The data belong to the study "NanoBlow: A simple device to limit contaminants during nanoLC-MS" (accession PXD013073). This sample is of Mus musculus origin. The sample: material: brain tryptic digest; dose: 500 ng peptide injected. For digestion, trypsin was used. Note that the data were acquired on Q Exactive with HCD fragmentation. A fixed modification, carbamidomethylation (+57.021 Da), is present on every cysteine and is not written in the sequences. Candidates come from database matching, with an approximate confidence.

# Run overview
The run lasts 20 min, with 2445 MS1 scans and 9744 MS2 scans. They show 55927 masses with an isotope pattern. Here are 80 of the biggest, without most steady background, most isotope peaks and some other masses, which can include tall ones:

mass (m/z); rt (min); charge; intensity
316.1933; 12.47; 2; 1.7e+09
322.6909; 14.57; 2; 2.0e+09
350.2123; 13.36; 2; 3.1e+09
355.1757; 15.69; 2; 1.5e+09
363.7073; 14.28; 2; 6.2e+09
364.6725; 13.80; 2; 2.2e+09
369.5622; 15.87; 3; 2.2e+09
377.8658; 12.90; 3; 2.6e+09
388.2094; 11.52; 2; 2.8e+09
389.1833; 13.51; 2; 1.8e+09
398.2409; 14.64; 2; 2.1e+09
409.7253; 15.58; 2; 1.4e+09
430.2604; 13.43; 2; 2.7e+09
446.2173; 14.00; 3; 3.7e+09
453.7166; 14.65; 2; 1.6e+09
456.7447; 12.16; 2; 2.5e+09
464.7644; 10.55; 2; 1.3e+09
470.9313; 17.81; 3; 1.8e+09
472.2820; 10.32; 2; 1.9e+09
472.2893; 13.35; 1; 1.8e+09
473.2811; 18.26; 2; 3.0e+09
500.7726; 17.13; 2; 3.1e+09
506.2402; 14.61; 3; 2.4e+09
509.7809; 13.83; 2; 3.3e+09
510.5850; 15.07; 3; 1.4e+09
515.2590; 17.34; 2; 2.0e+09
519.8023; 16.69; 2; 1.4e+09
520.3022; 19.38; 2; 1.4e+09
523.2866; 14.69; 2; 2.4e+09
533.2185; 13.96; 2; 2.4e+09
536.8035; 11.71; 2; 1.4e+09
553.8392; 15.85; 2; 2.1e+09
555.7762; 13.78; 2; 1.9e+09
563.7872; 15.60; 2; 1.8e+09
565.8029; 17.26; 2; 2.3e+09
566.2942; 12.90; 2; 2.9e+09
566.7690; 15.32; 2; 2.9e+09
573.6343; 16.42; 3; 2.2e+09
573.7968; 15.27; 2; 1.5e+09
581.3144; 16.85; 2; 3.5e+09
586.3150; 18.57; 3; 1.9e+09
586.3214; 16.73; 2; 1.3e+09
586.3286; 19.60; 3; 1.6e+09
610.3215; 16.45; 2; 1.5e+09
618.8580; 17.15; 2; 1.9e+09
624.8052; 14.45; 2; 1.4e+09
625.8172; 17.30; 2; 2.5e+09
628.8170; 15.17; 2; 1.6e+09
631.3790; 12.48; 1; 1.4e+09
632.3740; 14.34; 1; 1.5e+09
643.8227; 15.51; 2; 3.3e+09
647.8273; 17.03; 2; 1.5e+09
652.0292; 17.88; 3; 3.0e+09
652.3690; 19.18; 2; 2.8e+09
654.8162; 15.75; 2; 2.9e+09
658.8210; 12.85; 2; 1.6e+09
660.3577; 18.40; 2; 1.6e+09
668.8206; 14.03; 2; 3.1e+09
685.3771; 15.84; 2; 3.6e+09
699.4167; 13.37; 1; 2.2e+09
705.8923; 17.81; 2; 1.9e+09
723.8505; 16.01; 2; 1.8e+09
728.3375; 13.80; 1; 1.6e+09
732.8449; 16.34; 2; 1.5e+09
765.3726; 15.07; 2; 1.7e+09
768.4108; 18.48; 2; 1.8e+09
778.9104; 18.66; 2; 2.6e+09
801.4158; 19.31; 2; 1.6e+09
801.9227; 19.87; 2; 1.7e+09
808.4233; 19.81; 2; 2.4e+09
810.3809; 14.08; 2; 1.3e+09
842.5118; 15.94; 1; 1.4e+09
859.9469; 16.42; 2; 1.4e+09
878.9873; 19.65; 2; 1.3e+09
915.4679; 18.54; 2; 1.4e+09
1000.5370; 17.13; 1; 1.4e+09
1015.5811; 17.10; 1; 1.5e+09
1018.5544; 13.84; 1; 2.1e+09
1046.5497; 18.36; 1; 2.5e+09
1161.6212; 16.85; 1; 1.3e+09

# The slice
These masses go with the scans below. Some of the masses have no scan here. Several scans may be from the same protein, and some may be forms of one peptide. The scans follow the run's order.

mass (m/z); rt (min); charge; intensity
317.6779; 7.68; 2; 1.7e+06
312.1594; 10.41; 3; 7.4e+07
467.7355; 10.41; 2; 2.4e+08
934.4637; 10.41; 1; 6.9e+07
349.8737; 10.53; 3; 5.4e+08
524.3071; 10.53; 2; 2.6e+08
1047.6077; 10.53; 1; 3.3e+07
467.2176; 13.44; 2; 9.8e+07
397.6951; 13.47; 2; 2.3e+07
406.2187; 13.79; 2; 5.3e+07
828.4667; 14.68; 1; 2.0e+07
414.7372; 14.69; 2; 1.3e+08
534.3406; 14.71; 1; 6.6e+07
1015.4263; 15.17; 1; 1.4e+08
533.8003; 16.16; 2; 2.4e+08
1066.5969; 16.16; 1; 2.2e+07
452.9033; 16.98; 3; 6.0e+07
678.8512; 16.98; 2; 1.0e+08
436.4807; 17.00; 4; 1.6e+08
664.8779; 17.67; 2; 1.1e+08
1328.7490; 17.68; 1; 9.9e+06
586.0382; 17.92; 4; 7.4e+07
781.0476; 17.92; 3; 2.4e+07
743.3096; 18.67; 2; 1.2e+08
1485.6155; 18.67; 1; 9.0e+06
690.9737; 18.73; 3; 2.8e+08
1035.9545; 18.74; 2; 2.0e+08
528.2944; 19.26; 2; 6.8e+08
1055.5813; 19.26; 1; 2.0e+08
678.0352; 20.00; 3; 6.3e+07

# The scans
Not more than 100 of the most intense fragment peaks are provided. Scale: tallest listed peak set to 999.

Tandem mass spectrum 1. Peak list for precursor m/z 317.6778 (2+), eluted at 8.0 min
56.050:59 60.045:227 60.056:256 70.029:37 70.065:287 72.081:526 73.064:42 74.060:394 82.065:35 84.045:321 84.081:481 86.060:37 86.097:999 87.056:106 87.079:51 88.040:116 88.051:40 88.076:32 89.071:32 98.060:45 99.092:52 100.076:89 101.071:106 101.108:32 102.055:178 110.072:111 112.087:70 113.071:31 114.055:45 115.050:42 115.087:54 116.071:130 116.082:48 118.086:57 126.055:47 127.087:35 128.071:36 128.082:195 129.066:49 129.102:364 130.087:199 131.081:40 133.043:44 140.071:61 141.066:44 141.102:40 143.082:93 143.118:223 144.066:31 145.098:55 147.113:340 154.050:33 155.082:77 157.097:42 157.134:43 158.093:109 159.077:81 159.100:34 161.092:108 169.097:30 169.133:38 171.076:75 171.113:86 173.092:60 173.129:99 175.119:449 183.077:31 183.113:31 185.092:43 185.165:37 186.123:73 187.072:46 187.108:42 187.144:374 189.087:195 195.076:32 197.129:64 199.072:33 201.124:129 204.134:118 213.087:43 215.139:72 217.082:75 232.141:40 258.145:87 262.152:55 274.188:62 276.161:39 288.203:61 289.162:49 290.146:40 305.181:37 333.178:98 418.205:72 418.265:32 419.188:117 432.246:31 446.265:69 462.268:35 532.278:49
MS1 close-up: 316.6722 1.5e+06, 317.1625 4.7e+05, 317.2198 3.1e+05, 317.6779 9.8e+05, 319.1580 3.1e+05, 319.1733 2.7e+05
Top hit: not identified

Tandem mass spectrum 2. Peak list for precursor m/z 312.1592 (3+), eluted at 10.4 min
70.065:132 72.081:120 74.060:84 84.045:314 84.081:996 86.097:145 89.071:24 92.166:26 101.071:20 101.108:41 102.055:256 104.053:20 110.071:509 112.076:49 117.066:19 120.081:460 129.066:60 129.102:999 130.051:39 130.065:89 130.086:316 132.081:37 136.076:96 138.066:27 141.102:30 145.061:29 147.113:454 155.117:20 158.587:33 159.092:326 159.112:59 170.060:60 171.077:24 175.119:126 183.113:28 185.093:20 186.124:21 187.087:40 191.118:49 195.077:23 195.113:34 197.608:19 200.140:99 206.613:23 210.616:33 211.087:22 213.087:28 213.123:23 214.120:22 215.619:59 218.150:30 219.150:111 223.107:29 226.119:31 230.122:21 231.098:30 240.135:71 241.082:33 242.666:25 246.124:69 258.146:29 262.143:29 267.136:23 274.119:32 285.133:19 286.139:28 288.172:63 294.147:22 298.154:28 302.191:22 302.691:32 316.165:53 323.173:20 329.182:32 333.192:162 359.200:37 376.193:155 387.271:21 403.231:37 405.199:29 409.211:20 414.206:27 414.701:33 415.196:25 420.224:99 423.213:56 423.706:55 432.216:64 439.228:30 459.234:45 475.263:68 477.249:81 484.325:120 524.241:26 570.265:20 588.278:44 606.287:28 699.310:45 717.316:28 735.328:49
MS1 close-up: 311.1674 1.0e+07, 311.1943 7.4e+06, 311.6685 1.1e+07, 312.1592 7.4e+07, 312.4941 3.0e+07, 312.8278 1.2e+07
Top hit: AKEEGSWK
Estimated probability: 99%
Competing matches: -
From: Sodium/potassium-transporting ATPase subunit beta-1 (Atp1b1, P14094)
Fragment annotation: y1 147.113; y1^2+ 74.060; y2 333.192; y3 420.224; y3^2+ 210.616; y4 477.249; y5 606.287; y6 735.328; y7^2+ 432.216; b2 200.140; b3 329.182; y1-18 129.102; y1-17 130.086; y2-17 316.165; y2-17^2+ 158.587; y4-18 459.234; y4-18^2+ 230.122; y5-18 588.278; y6-18 717.316; y7-18^2+ 423.213; y7-17^2+ 423.706; b2-17 183.113; imm E-18 84.045; imm K-17 84.081; imm K 101.108; imm E 102.055; imm W 159.092

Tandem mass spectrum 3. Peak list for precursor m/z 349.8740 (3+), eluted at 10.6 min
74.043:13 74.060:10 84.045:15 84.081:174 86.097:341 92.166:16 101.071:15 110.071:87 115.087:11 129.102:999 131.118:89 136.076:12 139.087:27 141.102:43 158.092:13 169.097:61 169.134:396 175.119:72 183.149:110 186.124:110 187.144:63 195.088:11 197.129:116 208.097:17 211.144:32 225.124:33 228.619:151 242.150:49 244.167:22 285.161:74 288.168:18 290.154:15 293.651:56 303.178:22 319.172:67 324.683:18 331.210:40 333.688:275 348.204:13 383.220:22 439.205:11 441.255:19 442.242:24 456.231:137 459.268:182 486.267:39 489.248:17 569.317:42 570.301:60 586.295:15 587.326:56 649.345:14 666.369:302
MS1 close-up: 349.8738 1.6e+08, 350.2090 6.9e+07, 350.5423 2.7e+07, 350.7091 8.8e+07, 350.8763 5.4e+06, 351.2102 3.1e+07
Top hit: GKPVPIHGSR
Estimated probability: 99%
Competing matches: -
From: 2',3'-cyclic-nucleotide 3'-phosphodiesterase (Cnp, P16330)
Fragment annotation: y1 175.119; y3 319.172; y4 456.231; y4^2+ 228.619; y5 569.317; y5^2+ 285.161; y6 666.369; y6^2+ 333.688; y7^2+ 383.220; y8^3+ 288.168; b2 186.124; y1-17 158.092; y4-17 439.205; y6-17 649.345; y6-18^2+ 324.683; b2-17 169.097; PIH internal 348.204; imm K-17 84.081; imm L/I 86.097; imm H 110.071

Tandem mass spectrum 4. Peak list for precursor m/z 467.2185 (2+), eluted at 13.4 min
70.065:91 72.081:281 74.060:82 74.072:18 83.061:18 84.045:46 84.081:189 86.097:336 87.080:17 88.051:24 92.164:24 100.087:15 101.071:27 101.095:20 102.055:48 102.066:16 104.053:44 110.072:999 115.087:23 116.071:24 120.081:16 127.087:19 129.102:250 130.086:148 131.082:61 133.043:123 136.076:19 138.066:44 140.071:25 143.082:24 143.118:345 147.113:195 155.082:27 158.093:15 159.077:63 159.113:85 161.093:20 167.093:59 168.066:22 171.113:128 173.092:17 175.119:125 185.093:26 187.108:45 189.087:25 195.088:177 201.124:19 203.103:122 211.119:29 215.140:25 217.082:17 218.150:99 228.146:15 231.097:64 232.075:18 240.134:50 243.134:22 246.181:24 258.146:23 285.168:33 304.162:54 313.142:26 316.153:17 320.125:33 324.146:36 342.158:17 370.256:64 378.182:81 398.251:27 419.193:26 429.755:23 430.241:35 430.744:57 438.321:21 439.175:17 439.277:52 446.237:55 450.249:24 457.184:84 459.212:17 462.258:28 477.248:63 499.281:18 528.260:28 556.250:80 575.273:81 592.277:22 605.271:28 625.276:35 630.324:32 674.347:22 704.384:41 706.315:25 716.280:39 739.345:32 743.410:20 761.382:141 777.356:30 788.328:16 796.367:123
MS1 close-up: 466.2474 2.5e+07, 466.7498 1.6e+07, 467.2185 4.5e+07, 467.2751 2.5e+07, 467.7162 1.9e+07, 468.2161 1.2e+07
Top hit: HGFDVCAK
Estimated probability: 99%
Competing matches: -
From: Solute carrier family 12 member 5 (Slc12a5, Q91V14)
Fragment annotation: y1 147.113; y2 218.150; y3 378.182; y4 477.248; y5 592.277; y6 739.345; y7 796.367; b2 195.088; b3 342.158; b4 457.184; b5 556.250; b6 716.280; y1-18 129.102; y1-17 130.086; y2-17 201.124; b3-18 324.146; b4-18 439.175; a2 167.093; a5 528.260; GFD internal 320.125; GFDV internal 419.193; imm V 72.081; imm K-17 84.081; imm H 110.072; imm F 120.081; imm C(cam) 133.043

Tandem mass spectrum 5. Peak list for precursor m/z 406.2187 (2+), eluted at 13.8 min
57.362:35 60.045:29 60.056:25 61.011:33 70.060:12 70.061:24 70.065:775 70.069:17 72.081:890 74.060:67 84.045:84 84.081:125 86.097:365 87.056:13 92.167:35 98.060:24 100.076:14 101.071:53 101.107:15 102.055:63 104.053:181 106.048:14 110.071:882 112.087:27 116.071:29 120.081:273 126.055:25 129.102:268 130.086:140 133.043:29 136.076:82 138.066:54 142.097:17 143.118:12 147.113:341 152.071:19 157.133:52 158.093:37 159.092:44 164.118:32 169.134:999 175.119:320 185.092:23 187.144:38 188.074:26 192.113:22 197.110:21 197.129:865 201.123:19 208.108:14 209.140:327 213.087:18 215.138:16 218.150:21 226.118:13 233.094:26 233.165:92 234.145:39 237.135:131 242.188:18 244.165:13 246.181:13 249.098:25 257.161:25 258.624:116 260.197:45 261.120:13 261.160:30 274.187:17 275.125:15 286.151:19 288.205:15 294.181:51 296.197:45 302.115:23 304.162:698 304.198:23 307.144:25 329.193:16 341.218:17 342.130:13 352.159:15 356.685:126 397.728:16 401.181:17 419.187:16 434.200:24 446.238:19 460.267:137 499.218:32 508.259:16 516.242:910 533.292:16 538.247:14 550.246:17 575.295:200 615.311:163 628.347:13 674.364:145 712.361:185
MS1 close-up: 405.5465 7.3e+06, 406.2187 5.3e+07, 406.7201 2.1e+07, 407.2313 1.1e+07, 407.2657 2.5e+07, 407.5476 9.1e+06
Top hit: VPVPDER
Estimated probability: 99%
Competing matches: -
From: Obg-like ATPase 1 (Ola1, Q9CZ30)
Fragment annotation: y1 175.119; y2 304.162; y3 419.187; y4 516.242; y4^2+ 258.624; y5 615.311; y6 712.361; y6^2+ 356.685; b2 197.129; b3 296.197; y1-17 158.093; y2-18 286.151; y3-18 401.181; y4-17 499.218; a2 169.134; PD-28 internal 185.092; PD internal 213.087; PVP internal 294.181; PDE internal 342.130; PVPDE internal 538.247; imm P 70.065; imm V 72.081; imm E-18 84.045; imm E 102.055; imm R-17 112.087

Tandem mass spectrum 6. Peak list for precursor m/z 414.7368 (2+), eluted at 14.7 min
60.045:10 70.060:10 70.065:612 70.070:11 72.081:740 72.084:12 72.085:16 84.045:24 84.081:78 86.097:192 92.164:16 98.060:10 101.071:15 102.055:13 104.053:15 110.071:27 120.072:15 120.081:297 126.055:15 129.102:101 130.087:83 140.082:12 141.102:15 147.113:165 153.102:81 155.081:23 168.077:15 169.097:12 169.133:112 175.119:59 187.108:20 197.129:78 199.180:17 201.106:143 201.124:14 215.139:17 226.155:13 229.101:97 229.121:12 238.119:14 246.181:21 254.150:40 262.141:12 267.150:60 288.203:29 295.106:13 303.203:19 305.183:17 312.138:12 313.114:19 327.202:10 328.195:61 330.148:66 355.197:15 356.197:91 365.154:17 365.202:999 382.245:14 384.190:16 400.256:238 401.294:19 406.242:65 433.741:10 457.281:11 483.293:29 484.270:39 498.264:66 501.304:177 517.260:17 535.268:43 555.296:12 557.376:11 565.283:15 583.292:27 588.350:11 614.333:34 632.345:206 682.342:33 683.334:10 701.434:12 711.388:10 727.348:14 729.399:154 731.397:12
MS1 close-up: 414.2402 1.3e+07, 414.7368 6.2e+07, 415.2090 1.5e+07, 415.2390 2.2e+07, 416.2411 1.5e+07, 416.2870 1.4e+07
Top hit: VPMTPGVK
Estimated probability: 99%
Competing matches: -
From: Sarcoplasmic/endoplasmic reticulum calcium ATPase 2 (Atp2a2, O55143)
Fragment annotation: y1 147.113; y2 246.181; y3 303.203; y4 400.256; y5 501.304; y6 632.345; y7 729.399; y7^2+ 365.202; b2 197.129; b6 583.292; y1-18 129.102; y1-17 130.087; y4-18 382.245; y5-18 483.293; y6-18 614.333; y7-18 711.388; y7-18^2+ 356.197; b6-18 565.283; a2 169.133; a6 555.296; PG internal 155.081; PM-28 internal 201.106; PM internal 229.101; PGV internal 254.150; PMT-18 internal 312.138; PMT internal 330.148; TPGV internal 355.197; imm P 70.065; imm V 72.081; imm K-17 84.081; imm M 104.053

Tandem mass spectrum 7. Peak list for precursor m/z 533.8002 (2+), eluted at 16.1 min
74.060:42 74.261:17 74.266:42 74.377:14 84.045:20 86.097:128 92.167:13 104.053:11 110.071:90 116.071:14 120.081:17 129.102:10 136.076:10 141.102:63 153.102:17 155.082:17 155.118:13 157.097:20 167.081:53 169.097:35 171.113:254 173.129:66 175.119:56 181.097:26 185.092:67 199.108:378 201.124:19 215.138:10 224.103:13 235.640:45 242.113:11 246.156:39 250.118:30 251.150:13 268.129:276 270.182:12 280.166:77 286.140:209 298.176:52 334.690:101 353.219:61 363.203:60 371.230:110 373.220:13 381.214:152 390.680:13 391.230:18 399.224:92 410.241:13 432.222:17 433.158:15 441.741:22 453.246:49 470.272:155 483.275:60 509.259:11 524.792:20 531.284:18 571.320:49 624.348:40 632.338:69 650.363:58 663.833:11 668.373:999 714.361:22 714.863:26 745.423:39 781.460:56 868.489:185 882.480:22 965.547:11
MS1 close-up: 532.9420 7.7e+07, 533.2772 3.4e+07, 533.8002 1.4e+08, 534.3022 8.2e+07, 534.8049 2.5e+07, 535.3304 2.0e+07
Top hit: TPSLPTPPTR
Estimated probability: 99%
Competing matches: -
From: Microtubule-associated protein tau (Mapt, P10637)
Fragment annotation: y1 175.119; y3 373.220; y4 470.272; y5 571.320; y6 668.373; y6^2+ 334.690; y7 781.460; y7^2+ 391.230; y8 868.489; y9 965.547; y9^2+ 483.275; b2 199.108; b3 286.140; b4 399.224; y4-17 453.246; y6-18 650.363; b2-18 181.097; b3-18 268.129; b4-18 381.214; a1 74.060; a2 171.113; a4 371.230; precursor-18^2+ 524.792; PS-28 internal 157.097; PS-18 internal 167.081; SL-28 internal 173.129; PS internal 185.092; SL internal 201.124; PSL-18 internal 280.166; PSL internal 298.176; imm L/I 86.097

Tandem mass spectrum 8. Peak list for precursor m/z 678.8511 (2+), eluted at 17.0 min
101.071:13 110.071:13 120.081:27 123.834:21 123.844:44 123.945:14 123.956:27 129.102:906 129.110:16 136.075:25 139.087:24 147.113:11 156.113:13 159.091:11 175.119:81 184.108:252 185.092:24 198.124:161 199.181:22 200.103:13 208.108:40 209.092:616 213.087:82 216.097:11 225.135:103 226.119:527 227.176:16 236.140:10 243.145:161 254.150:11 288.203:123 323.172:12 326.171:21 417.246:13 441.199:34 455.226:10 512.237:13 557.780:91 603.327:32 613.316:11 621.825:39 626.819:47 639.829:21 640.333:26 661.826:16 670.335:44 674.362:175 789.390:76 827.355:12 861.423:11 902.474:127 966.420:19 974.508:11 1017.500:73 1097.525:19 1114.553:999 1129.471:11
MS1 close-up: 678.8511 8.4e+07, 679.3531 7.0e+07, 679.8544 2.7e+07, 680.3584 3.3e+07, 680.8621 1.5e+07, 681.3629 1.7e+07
Top hit: NKPDIDAWELR
Estimated probability: 99%
Competing matches: -
From: Cytochrome c oxidase subunit 5A, mitochondrial (Cox5a, P12787)
Fragment annotation: y1 175.119; y2 288.203; y3 417.246; y4 603.327; y5 674.362; y6 789.390; y7 902.474; y8 1017.500; y9 1114.553; y9^2+ 557.780; y10^2+ 621.825; b2 243.145; b4 455.226; y9-17 1097.525; y10-17^2+ 613.316; b2-18 225.135; b2-17 226.119; b3-17 323.172; precursor-17^2+ 670.335; PD-28 internal 185.092; PD internal 213.087; PDI internal 326.171; PDID internal 441.199; PDIDA internal 512.237; imm W 159.091

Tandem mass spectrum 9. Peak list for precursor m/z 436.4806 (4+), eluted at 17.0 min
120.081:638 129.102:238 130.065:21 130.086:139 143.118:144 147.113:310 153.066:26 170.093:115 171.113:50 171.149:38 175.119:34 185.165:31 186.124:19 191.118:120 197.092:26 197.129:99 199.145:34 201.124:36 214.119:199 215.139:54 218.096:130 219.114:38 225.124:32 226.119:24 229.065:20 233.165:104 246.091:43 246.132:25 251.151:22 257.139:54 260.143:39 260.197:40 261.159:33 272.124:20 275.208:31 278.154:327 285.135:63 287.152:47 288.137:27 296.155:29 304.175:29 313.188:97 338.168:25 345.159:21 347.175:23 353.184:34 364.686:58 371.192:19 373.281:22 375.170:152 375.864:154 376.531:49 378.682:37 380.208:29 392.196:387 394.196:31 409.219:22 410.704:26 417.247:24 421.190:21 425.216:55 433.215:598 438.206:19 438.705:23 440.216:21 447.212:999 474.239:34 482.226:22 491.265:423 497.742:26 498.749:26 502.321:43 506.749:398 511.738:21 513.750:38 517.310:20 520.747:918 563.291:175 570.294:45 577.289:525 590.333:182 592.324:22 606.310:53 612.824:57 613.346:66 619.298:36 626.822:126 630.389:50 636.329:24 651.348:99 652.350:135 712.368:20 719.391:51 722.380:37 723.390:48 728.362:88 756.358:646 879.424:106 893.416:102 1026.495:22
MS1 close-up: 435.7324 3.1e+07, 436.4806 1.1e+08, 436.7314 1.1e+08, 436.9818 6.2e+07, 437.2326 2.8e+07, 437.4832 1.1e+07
Top hit: FREWHHFLVVNMK
Estimated probability: 99%
Competing matches: -
From: Phosphatidylethanolamine-binding protein 1 (Pebp1, P70296)
Fragment annotation: y1 147.113; y2 278.154; y3 392.196; y4 491.265; y5 590.333; b2 304.175; b3 433.215; b4 619.298; b5 756.358; b5^2+ 378.682; b6 893.416; b6^2+ 447.212; b7^2+ 520.747; b8^2+ 577.289; b9^2+ 626.822; y1-18 129.102; y1-17 130.086; y2-18 260.143; y3-17 375.170; y4-17 474.239; b2-17 287.152; b6-18^2+ 438.206; b7-18^2+ 511.738; a5 728.362; VV-28 internal 171.149; VN-28 internal 186.124; VV internal 199.145; VN internal 214.119; NM-28 internal 218.096; FL-28 internal 233.165; NM internal 246.091; HF-28 internal 257.139; FL internal 261.159; HF internal 285.135; VVN internal 313.188; VNM internal 345.159; imm F 120.081
Probably mixed in: AVLFCLSEDKK/3 at m/z 437.23, with b2 171.113; y2 275.208; y5 606.310; y6 719.391; y7 879.424; y8 1026.495

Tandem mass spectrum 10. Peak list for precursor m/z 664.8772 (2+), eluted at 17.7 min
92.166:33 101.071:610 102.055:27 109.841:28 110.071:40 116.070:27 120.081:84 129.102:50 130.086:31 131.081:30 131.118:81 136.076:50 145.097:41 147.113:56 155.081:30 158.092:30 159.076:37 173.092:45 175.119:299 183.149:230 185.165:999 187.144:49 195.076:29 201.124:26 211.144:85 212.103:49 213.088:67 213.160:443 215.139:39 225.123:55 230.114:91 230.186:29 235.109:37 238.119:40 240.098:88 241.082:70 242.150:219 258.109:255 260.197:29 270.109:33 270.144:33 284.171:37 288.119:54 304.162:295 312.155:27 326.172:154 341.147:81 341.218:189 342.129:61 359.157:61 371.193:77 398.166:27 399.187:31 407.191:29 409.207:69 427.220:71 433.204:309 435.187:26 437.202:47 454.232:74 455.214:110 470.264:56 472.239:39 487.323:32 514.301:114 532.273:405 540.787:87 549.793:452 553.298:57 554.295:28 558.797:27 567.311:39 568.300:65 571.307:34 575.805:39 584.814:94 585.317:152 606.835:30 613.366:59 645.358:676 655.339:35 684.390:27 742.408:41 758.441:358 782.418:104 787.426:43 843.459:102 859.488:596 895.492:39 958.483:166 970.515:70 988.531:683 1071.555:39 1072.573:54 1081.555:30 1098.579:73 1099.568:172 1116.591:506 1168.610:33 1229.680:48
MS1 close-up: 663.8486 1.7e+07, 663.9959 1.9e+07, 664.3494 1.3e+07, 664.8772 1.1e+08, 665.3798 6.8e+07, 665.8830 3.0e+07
Top hit: VLQETILVEER
Estimated probability: 99%
Competing matches: -
From: Band 4.1-like protein 3 (Epb41l3, Q9WV92)
Fragment annotation: y1 175.119; y2 304.162; y3 433.204; y4 532.273; y5 645.358; y6 758.441; y7 859.488; y8 988.531; y9 1116.591; y9^2+ 558.797; y10 1229.680; b2 213.160; b3 341.218; b4 470.264; b5 571.307; b6 684.390; y1-17 158.092; y8-18 970.515; y9-18 1098.579; y9-17 1099.568; y9-18^2+ 549.793; b5-18 553.298; a2 185.165; TI-28 internal 187.144; TI internal 215.139; QE-28 internal 230.114; QE-18 internal 240.098; LQ internal 242.150; QE internal 258.109; QET-18 internal 341.147; QET internal 359.157; LQE internal 371.193; LQET internal 472.239; imm Q 101.071; imm E 102.055

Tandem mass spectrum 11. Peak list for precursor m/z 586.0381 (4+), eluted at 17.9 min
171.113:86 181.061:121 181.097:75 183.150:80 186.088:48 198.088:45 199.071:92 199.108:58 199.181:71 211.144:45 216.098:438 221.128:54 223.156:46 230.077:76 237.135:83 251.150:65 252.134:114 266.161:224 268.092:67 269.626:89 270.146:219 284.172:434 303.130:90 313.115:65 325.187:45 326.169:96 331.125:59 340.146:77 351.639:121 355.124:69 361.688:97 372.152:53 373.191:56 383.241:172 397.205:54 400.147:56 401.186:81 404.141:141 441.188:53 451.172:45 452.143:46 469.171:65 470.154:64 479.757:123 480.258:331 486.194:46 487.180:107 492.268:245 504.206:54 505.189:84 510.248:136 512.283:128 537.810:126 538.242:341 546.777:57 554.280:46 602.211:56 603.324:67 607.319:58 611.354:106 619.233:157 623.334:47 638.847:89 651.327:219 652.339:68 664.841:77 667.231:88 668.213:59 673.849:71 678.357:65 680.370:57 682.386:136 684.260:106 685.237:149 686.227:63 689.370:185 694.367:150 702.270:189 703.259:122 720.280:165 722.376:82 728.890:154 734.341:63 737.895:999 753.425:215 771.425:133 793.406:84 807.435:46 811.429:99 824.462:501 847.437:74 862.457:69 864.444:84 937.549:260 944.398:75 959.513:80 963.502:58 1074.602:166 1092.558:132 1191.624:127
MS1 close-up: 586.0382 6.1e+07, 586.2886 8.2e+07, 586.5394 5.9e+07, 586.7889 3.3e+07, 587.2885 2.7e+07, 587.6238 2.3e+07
Top hit: SQSSNDTFPTAMHIAAAVEVHK
Estimated probability: 99%
Competing matches: -
From: Fumarate hydratase, mitochondrial (Fh, P97807)
Fragment annotation: y2 284.172; y3 383.241; y4 512.283; y5 611.354; y6 682.386; y7 753.425; y8 824.462; y9 937.549; y10 1074.602; y10^2+ 537.810; y11^2+ 603.324; y12^2+ 638.847; y13^2+ 689.370; y14^2+ 737.895; y14^3+ 492.268; y15^2+ 811.429; y18^3+ 651.327; b2 216.098; b3 303.130; b5 504.206; b6 619.233; b7 720.280; y2-18 266.161; y8-17 807.435; y13-18^2+ 680.370; y14-18^2+ 728.890; b2-18 198.088; b2-17 199.071; b4-18 372.152; b5-18 486.194; b5-17 487.180; b6-17 602.211; b7-18 702.270; b7-17 703.259; AV internal 171.113; PT-18 internal 181.097; PT internal 199.108; HI-28 internal 223.156; ND internal 230.077; VH internal 237.135; HI internal 251.150; PTA-18 internal 252.134; PTA internal 270.146; NDT-18 internal 313.115; NDT internal 331.125; AMH internal 340.146; PTAM internal 401.186; SSND internal 404.141; PTAMH internal 538.242

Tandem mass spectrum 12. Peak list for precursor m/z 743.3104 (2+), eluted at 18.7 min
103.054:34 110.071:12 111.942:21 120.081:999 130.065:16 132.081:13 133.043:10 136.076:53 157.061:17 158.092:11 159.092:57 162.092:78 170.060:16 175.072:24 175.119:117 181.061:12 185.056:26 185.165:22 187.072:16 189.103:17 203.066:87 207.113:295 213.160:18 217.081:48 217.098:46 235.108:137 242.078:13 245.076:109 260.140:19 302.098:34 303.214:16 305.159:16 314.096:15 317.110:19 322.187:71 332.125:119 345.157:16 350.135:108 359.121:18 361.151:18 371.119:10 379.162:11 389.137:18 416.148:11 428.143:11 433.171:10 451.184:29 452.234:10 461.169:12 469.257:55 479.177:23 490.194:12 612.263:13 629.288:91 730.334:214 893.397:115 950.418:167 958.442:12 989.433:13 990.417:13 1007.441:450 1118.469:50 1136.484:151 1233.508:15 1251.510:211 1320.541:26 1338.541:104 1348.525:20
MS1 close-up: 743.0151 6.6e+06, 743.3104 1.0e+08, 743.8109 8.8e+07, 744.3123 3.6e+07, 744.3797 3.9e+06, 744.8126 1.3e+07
Top hit: FSDEGGYTCFFR
Estimated probability: 99%
Competing matches: -
From: Myelin-oligodendrocyte glycoprotein (Mog, Q61885)
Fragment annotation: y1 175.119; y2 322.187; y3 469.257; y4 629.288; y5 730.334; y6 893.397; y7 950.418; y8 1007.441; y9 1136.484; y10 1251.510; y11 1338.541; b2 235.108; b3 350.135; b4 479.177; y1-17 158.092; y2-17 305.159; y3-17 452.234; y4-17 612.263; y8-18 989.433; y8-17 990.417; y9-18 1118.469; y10-18 1233.508; y11-18 1320.541; b2-18 217.098; b3-18 332.125; b4-18 461.169; a2 207.113; a4 451.184; SD-28 internal 175.072; SD-18 internal 185.056; EG internal 187.072; SD internal 203.066; DE-28 internal 217.081; DE internal 245.076; DEG internal 302.098; DEGG internal 359.121; GGYT internal 379.162; imm F 120.081; imm C(cam) 133.043; imm Y 136.076

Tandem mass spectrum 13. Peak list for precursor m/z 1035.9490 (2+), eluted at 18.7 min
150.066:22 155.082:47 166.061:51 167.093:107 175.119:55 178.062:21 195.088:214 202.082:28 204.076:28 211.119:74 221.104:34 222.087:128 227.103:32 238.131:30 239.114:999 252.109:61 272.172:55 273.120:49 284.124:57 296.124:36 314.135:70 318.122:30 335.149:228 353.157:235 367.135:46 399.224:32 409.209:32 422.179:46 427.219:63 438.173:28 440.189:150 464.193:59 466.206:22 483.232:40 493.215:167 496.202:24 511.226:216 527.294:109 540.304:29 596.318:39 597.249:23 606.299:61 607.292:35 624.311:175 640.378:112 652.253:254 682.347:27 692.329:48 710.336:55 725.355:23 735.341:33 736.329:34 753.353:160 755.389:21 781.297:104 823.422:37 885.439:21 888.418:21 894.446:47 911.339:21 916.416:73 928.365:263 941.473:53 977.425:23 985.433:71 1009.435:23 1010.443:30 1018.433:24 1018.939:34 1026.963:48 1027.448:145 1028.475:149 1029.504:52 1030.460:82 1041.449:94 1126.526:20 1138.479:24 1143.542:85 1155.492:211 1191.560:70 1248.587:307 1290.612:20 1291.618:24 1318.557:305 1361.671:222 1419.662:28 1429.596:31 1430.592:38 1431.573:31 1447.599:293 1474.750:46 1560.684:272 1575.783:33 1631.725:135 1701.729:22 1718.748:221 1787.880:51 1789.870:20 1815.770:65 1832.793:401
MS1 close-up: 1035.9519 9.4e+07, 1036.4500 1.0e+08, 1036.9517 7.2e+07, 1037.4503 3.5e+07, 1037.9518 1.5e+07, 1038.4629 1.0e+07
Top hit: THNSALEYNIFEGMECR
Estimated probability: 90%
Competing matches: -
From: Dihydropyrimidinase-related protein 2 (Dpysl2, O08553)
Fragment annotation: y1 175.119; y2 335.149; y3 464.193; y5 652.253; y6 781.297; y7 928.365; y8 1041.449; y9 1155.492; y10 1318.557; y11 1447.599; y12 1560.684; y13 1631.725; y14 1718.748; y15 1832.793; y16^2+ 985.433; b2 239.114; b3 353.157; b4 440.189; b5 511.226; b6 624.311; b7 753.353; b8 916.416; b9 1030.460; b10 1143.542; b11 1290.612; b12 1419.662; b12^2+ 710.336; y2-17 318.122; y7-17 911.339; y11-18 1429.596; y14-17 1701.729; y15-17 1815.770; b2-18 221.104; b4-18 422.179; b5-18 493.215; b6-18 606.299; b7-18 735.341; b7-17 736.329; b10-17 1126.526; a2 211.119; a5 483.232; a6 596.318; a7 725.355; a8 888.418; precursor-17^2+ 1027.448; NS internal 202.082; HN internal 252.109; NSA internal 273.120; b11 isotope 1291.618; y11-18 isotope 1430.592

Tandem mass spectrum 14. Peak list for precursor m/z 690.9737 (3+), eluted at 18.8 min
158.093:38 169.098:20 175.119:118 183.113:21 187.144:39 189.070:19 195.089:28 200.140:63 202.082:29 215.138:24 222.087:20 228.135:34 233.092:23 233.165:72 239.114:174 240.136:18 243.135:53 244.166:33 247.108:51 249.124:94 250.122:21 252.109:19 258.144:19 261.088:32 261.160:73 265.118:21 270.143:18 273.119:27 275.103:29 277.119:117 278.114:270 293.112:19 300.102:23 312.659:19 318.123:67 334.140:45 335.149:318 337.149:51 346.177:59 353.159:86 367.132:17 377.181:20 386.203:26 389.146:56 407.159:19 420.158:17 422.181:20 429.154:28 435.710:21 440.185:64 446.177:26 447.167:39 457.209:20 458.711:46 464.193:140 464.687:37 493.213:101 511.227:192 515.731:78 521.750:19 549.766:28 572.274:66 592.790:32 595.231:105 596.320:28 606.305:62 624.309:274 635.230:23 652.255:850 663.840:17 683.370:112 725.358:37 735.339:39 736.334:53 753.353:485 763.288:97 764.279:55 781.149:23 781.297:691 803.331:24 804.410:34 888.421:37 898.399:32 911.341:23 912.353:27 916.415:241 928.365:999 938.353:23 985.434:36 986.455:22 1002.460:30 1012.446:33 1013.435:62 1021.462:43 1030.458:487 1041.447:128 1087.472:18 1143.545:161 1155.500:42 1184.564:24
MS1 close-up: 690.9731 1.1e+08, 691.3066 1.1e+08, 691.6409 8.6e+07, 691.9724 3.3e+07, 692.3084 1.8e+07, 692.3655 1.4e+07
The same neutral mass as scan 13, in a different charge state and at about the same time. Recurring here: that scan's y2, y3, y5, y6, y7, y8, y9 and y16^2+.
Top hit: THNSALEYNIFEGMECR
Estimated probability: 99%
Competing matches: -
From: Dihydropyrimidinase-related protein 2 (Dpysl2, O08553)
Fragment annotation: y1 175.119; y2 335.149; y3 464.193; y4 595.231; y5 652.255; y6 781.297; y7 928.365; y7^2+ 464.687; y8 1041.447; y9 1155.500; y16^2+ 985.434; b2 239.114; b3 353.159; b4 440.185; b5 511.227; b6 624.309; b6^2+ 312.659; b7 753.353; b7^2+ 377.181; b8 916.415; b8^2+ 458.711; b9 1030.458; b9^2+ 515.731; b10 1143.545; b10^2+ 572.274; y1-17 158.093; y2-17 318.123; y3-18 446.177; y3-17 447.167; y5-17 635.230; y6-18 763.288; y7-17 911.341; b4-18 422.181; b5-18 493.213; b5-18^2+ 247.108; b6-18 606.305; b7-18 735.339; b7-17 736.334; b8-18 898.399; b9-18 1012.446; b9-17 1013.435; a7 725.358; a8 888.421; a9 1002.460; GM internal 189.070; NI-28 internal 200.140; NS internal 202.082; LE-28 internal 215.138; NI internal 228.135; IF-28 internal 233.165; LE internal 243.135; FE-28 internal 249.124; HN internal 252.109; IF internal 261.160; EY-28 internal 265.118; NSA internal 273.119; EY-18 internal 275.103; FE internal 277.119; YN internal 278.114; EY internal 293.112; FEG internal 334.140; NSAL internal 386.203; EYN-18 internal 389.146; EYN internal 407.159

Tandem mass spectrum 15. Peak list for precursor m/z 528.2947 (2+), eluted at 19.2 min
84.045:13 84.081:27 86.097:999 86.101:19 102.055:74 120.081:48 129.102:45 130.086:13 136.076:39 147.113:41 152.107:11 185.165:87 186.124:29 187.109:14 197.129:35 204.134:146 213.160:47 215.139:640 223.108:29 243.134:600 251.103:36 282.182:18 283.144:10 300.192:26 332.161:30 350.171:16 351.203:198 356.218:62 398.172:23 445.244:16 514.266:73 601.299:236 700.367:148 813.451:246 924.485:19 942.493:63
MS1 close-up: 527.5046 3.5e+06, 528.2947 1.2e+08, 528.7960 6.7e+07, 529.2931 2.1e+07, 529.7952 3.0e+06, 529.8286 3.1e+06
Top hit: LELVSYFGK
Estimated probability: 99%
Competing matches: -
From: 2',3'-cyclic-nucleotide 3'-phosphodiesterase (Cnp, P16330)
Fragment annotation: y1 147.113; y2 204.134; y3 351.203; y4 514.266; y5 601.299; y6 700.367; y7 813.451; y8 942.493; b2 243.134; b3 356.218; y1-18 129.102; y1-17 130.086; y2-18 186.124; y2-17 187.109; y8-18 924.485; a2 215.139; LV-28 internal 185.165; LV internal 213.160; SY-28 internal 223.108; SY internal 251.103; LVS-18 internal 282.182; LVS internal 300.192; VSY-18 internal 332.161; VSY internal 350.171; SYF internal 398.172; imm E-18 84.045; imm K-17 84.081; imm L/I 86.097; imm E 102.055; imm F 120.081; imm Y 136.076

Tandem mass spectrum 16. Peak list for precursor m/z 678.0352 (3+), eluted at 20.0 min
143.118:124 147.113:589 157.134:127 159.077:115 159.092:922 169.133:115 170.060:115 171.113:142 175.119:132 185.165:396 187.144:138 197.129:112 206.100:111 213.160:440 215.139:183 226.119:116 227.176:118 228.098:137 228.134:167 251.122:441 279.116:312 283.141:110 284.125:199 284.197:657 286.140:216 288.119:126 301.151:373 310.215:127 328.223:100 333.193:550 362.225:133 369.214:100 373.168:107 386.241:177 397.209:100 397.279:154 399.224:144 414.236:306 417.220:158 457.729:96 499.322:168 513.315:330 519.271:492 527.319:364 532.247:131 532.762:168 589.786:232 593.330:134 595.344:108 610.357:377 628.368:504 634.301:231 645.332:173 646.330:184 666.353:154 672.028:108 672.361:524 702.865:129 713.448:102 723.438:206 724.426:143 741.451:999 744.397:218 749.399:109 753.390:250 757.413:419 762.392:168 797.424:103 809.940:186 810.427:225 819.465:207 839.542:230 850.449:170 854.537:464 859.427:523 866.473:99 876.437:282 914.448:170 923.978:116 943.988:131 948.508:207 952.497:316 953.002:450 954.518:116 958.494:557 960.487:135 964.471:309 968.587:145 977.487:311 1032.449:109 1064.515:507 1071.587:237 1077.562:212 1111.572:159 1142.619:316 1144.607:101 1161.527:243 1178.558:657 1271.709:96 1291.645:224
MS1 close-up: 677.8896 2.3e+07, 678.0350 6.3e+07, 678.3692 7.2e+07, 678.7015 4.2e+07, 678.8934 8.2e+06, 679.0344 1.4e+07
Top hit: KGDILTLLNSTNKDWWK
Estimated probability: 99%
Competing matches: -
From: Spectrin alpha chain, non-erythrocytic 1 (Sptan1, P16546)
Fragment annotation: y1 147.113; y2 333.193; y3 519.271; y4 634.301; y5 762.392; y6 876.437; y7 977.487; y8 1064.515; y8^2+ 532.762; y9 1178.558; y9^2+ 589.786; y10 1291.645; y10^2+ 646.330; y11^2+ 702.865; y12^2+ 753.390; y13^2+ 809.940; y14^2+ 866.473; y15^2+ 923.978; y16^2+ 952.497; b3 301.151; b4 414.236; b5 527.319; b6 628.368; b7 741.451; b8 854.537; b9 968.587; b14^2+ 757.413; b15^2+ 850.449; y9-17 1161.527; y16-17^2+ 943.988; b3-18 283.141; b3-17 284.125; b4-17 397.209; b6-18 610.357; b7-18 723.438; b7-17 724.426; b7-18^2+ 362.225; a4 386.241; a5 499.322; precursor-18^3+ 672.028; precursor-17^3+ 672.361; LT-28 internal 187.144; LT-18 internal 197.129; LT internal 215.139; IL internal 227.176; LN internal 228.134; GDI internal 286.140; ILT-18 internal 310.215; ILT internal 328.223; WW internal 373.168; GDIL internal 399.224; imm W 159.092; y16^2+ isotope 953.002

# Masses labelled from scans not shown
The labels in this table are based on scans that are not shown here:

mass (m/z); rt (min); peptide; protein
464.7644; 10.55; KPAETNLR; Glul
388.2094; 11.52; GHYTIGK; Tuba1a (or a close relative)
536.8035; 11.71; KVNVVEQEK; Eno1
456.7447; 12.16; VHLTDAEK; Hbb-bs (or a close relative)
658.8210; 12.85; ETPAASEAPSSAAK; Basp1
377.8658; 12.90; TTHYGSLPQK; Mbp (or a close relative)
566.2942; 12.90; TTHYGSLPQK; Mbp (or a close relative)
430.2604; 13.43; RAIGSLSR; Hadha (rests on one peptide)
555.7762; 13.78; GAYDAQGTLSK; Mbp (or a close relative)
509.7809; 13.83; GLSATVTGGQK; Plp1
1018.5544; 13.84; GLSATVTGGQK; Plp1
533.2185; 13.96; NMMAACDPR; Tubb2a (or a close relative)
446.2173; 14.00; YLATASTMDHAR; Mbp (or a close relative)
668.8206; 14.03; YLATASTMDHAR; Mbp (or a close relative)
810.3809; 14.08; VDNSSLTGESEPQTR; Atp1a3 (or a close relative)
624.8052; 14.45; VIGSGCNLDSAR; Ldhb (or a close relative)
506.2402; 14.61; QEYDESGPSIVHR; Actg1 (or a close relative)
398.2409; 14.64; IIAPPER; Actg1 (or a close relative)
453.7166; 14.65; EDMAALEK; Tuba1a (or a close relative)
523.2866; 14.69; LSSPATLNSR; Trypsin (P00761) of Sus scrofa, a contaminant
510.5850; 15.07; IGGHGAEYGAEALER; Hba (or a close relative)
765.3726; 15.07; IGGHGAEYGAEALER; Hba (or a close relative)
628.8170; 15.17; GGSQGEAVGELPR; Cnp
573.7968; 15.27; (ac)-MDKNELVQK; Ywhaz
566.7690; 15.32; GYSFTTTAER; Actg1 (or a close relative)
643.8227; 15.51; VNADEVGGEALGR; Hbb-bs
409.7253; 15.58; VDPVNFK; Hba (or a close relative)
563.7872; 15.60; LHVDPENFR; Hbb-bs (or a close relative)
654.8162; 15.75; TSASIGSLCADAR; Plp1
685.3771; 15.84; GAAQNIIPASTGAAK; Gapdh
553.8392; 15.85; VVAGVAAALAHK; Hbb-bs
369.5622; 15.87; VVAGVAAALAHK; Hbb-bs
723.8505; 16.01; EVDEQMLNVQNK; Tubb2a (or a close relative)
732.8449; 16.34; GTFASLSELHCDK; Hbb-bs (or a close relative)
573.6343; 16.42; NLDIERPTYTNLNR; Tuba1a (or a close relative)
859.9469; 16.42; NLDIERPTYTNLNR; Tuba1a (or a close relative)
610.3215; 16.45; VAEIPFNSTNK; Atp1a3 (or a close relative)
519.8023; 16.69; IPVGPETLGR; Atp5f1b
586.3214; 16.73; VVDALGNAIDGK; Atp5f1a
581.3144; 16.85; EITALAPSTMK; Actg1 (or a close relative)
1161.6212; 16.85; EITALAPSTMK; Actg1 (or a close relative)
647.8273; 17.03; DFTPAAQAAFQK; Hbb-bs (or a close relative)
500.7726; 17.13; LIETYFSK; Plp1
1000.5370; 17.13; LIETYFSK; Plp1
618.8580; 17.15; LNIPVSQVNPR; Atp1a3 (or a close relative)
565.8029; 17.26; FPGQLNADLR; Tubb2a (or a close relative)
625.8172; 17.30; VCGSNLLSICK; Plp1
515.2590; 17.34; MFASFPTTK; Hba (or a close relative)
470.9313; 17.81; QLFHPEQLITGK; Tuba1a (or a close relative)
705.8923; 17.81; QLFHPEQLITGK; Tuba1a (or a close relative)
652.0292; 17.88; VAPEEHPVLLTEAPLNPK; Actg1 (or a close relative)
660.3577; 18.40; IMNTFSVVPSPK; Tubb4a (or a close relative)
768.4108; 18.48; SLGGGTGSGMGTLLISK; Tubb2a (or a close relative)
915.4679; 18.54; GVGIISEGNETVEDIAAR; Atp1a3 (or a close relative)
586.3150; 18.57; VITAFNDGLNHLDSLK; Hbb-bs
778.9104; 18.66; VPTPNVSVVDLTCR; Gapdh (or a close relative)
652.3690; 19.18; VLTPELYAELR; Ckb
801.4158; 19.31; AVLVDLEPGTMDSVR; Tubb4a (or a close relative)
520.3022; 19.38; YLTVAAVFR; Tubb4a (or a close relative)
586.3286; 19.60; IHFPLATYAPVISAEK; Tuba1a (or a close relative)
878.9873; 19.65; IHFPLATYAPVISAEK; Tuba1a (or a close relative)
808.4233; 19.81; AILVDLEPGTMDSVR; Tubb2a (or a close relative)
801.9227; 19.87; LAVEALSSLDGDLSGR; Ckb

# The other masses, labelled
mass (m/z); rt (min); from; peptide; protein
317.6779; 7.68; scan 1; unknown; -
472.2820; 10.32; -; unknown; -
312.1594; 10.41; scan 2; AKEEGSWK; Atp1b1
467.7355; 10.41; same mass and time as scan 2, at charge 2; AKEEGSWK; Atp1b1
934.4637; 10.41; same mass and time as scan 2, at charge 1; AKEEGSWK; Atp1b1
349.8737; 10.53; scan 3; GKPVPIHGSR; Cnp
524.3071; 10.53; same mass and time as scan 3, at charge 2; GKPVPIHGSR; Cnp
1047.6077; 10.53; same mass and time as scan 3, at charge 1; GKPVPIHGSR; Cnp
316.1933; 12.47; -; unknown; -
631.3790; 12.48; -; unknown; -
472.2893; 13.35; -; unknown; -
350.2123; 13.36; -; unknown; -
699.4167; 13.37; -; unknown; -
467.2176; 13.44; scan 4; HGFDVCAK; Slc12a5
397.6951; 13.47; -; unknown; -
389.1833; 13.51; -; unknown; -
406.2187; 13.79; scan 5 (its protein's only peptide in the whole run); VPVPDER; Ola1 (rests on one peptide)
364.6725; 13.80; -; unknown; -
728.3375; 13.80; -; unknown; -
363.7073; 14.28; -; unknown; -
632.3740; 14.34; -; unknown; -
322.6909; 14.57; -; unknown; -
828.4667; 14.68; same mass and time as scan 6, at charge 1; VPMTPGVK; Atp2a2
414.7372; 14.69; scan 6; VPMTPGVK; Atp2a2
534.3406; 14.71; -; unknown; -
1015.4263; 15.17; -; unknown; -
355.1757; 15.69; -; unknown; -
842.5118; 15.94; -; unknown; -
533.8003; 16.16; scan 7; TPSLPTPPTR; Mapt
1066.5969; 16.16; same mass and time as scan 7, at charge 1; TPSLPTPPTR; Mapt
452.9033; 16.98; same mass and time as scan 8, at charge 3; NKPDIDAWELR; Cox5a
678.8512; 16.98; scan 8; NKPDIDAWELR; Cox5a
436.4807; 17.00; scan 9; FREWHHFLVVNMK; Pebp1
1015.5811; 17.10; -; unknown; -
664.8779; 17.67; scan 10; VLQETILVEER; Epb41l3
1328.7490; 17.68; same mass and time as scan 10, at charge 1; VLQETILVEER; Epb41l3
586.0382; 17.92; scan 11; SQSSNDTFPTAMHIAAAVEVHK; Fh
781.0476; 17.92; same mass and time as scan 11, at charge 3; SQSSNDTFPTAMHIAAAVEVHK; Fh
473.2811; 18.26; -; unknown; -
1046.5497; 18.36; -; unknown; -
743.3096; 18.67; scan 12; FSDEGGYTCFFR; Mog
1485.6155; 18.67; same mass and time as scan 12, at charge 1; FSDEGGYTCFFR; Mog
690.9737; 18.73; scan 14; THNSALEYNIFEGMECR; Dpysl2
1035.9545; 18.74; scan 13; THNSALEYNIFEGMECR; Dpysl2
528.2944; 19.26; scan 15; LELVSYFGK; Cnp
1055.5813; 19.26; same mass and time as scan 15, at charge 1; LELVSYFGK; Cnp
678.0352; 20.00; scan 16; KGDILTLLNSTNKDWWK; Sptan1

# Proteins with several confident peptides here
- Scans 3 and 15: 2 peptides of 2',3'-cyclic-nucleotide 3'-phosphodiesterase (Cnp, P16330). These scans cover residues 235-243 and 400-409 of its 420 residues.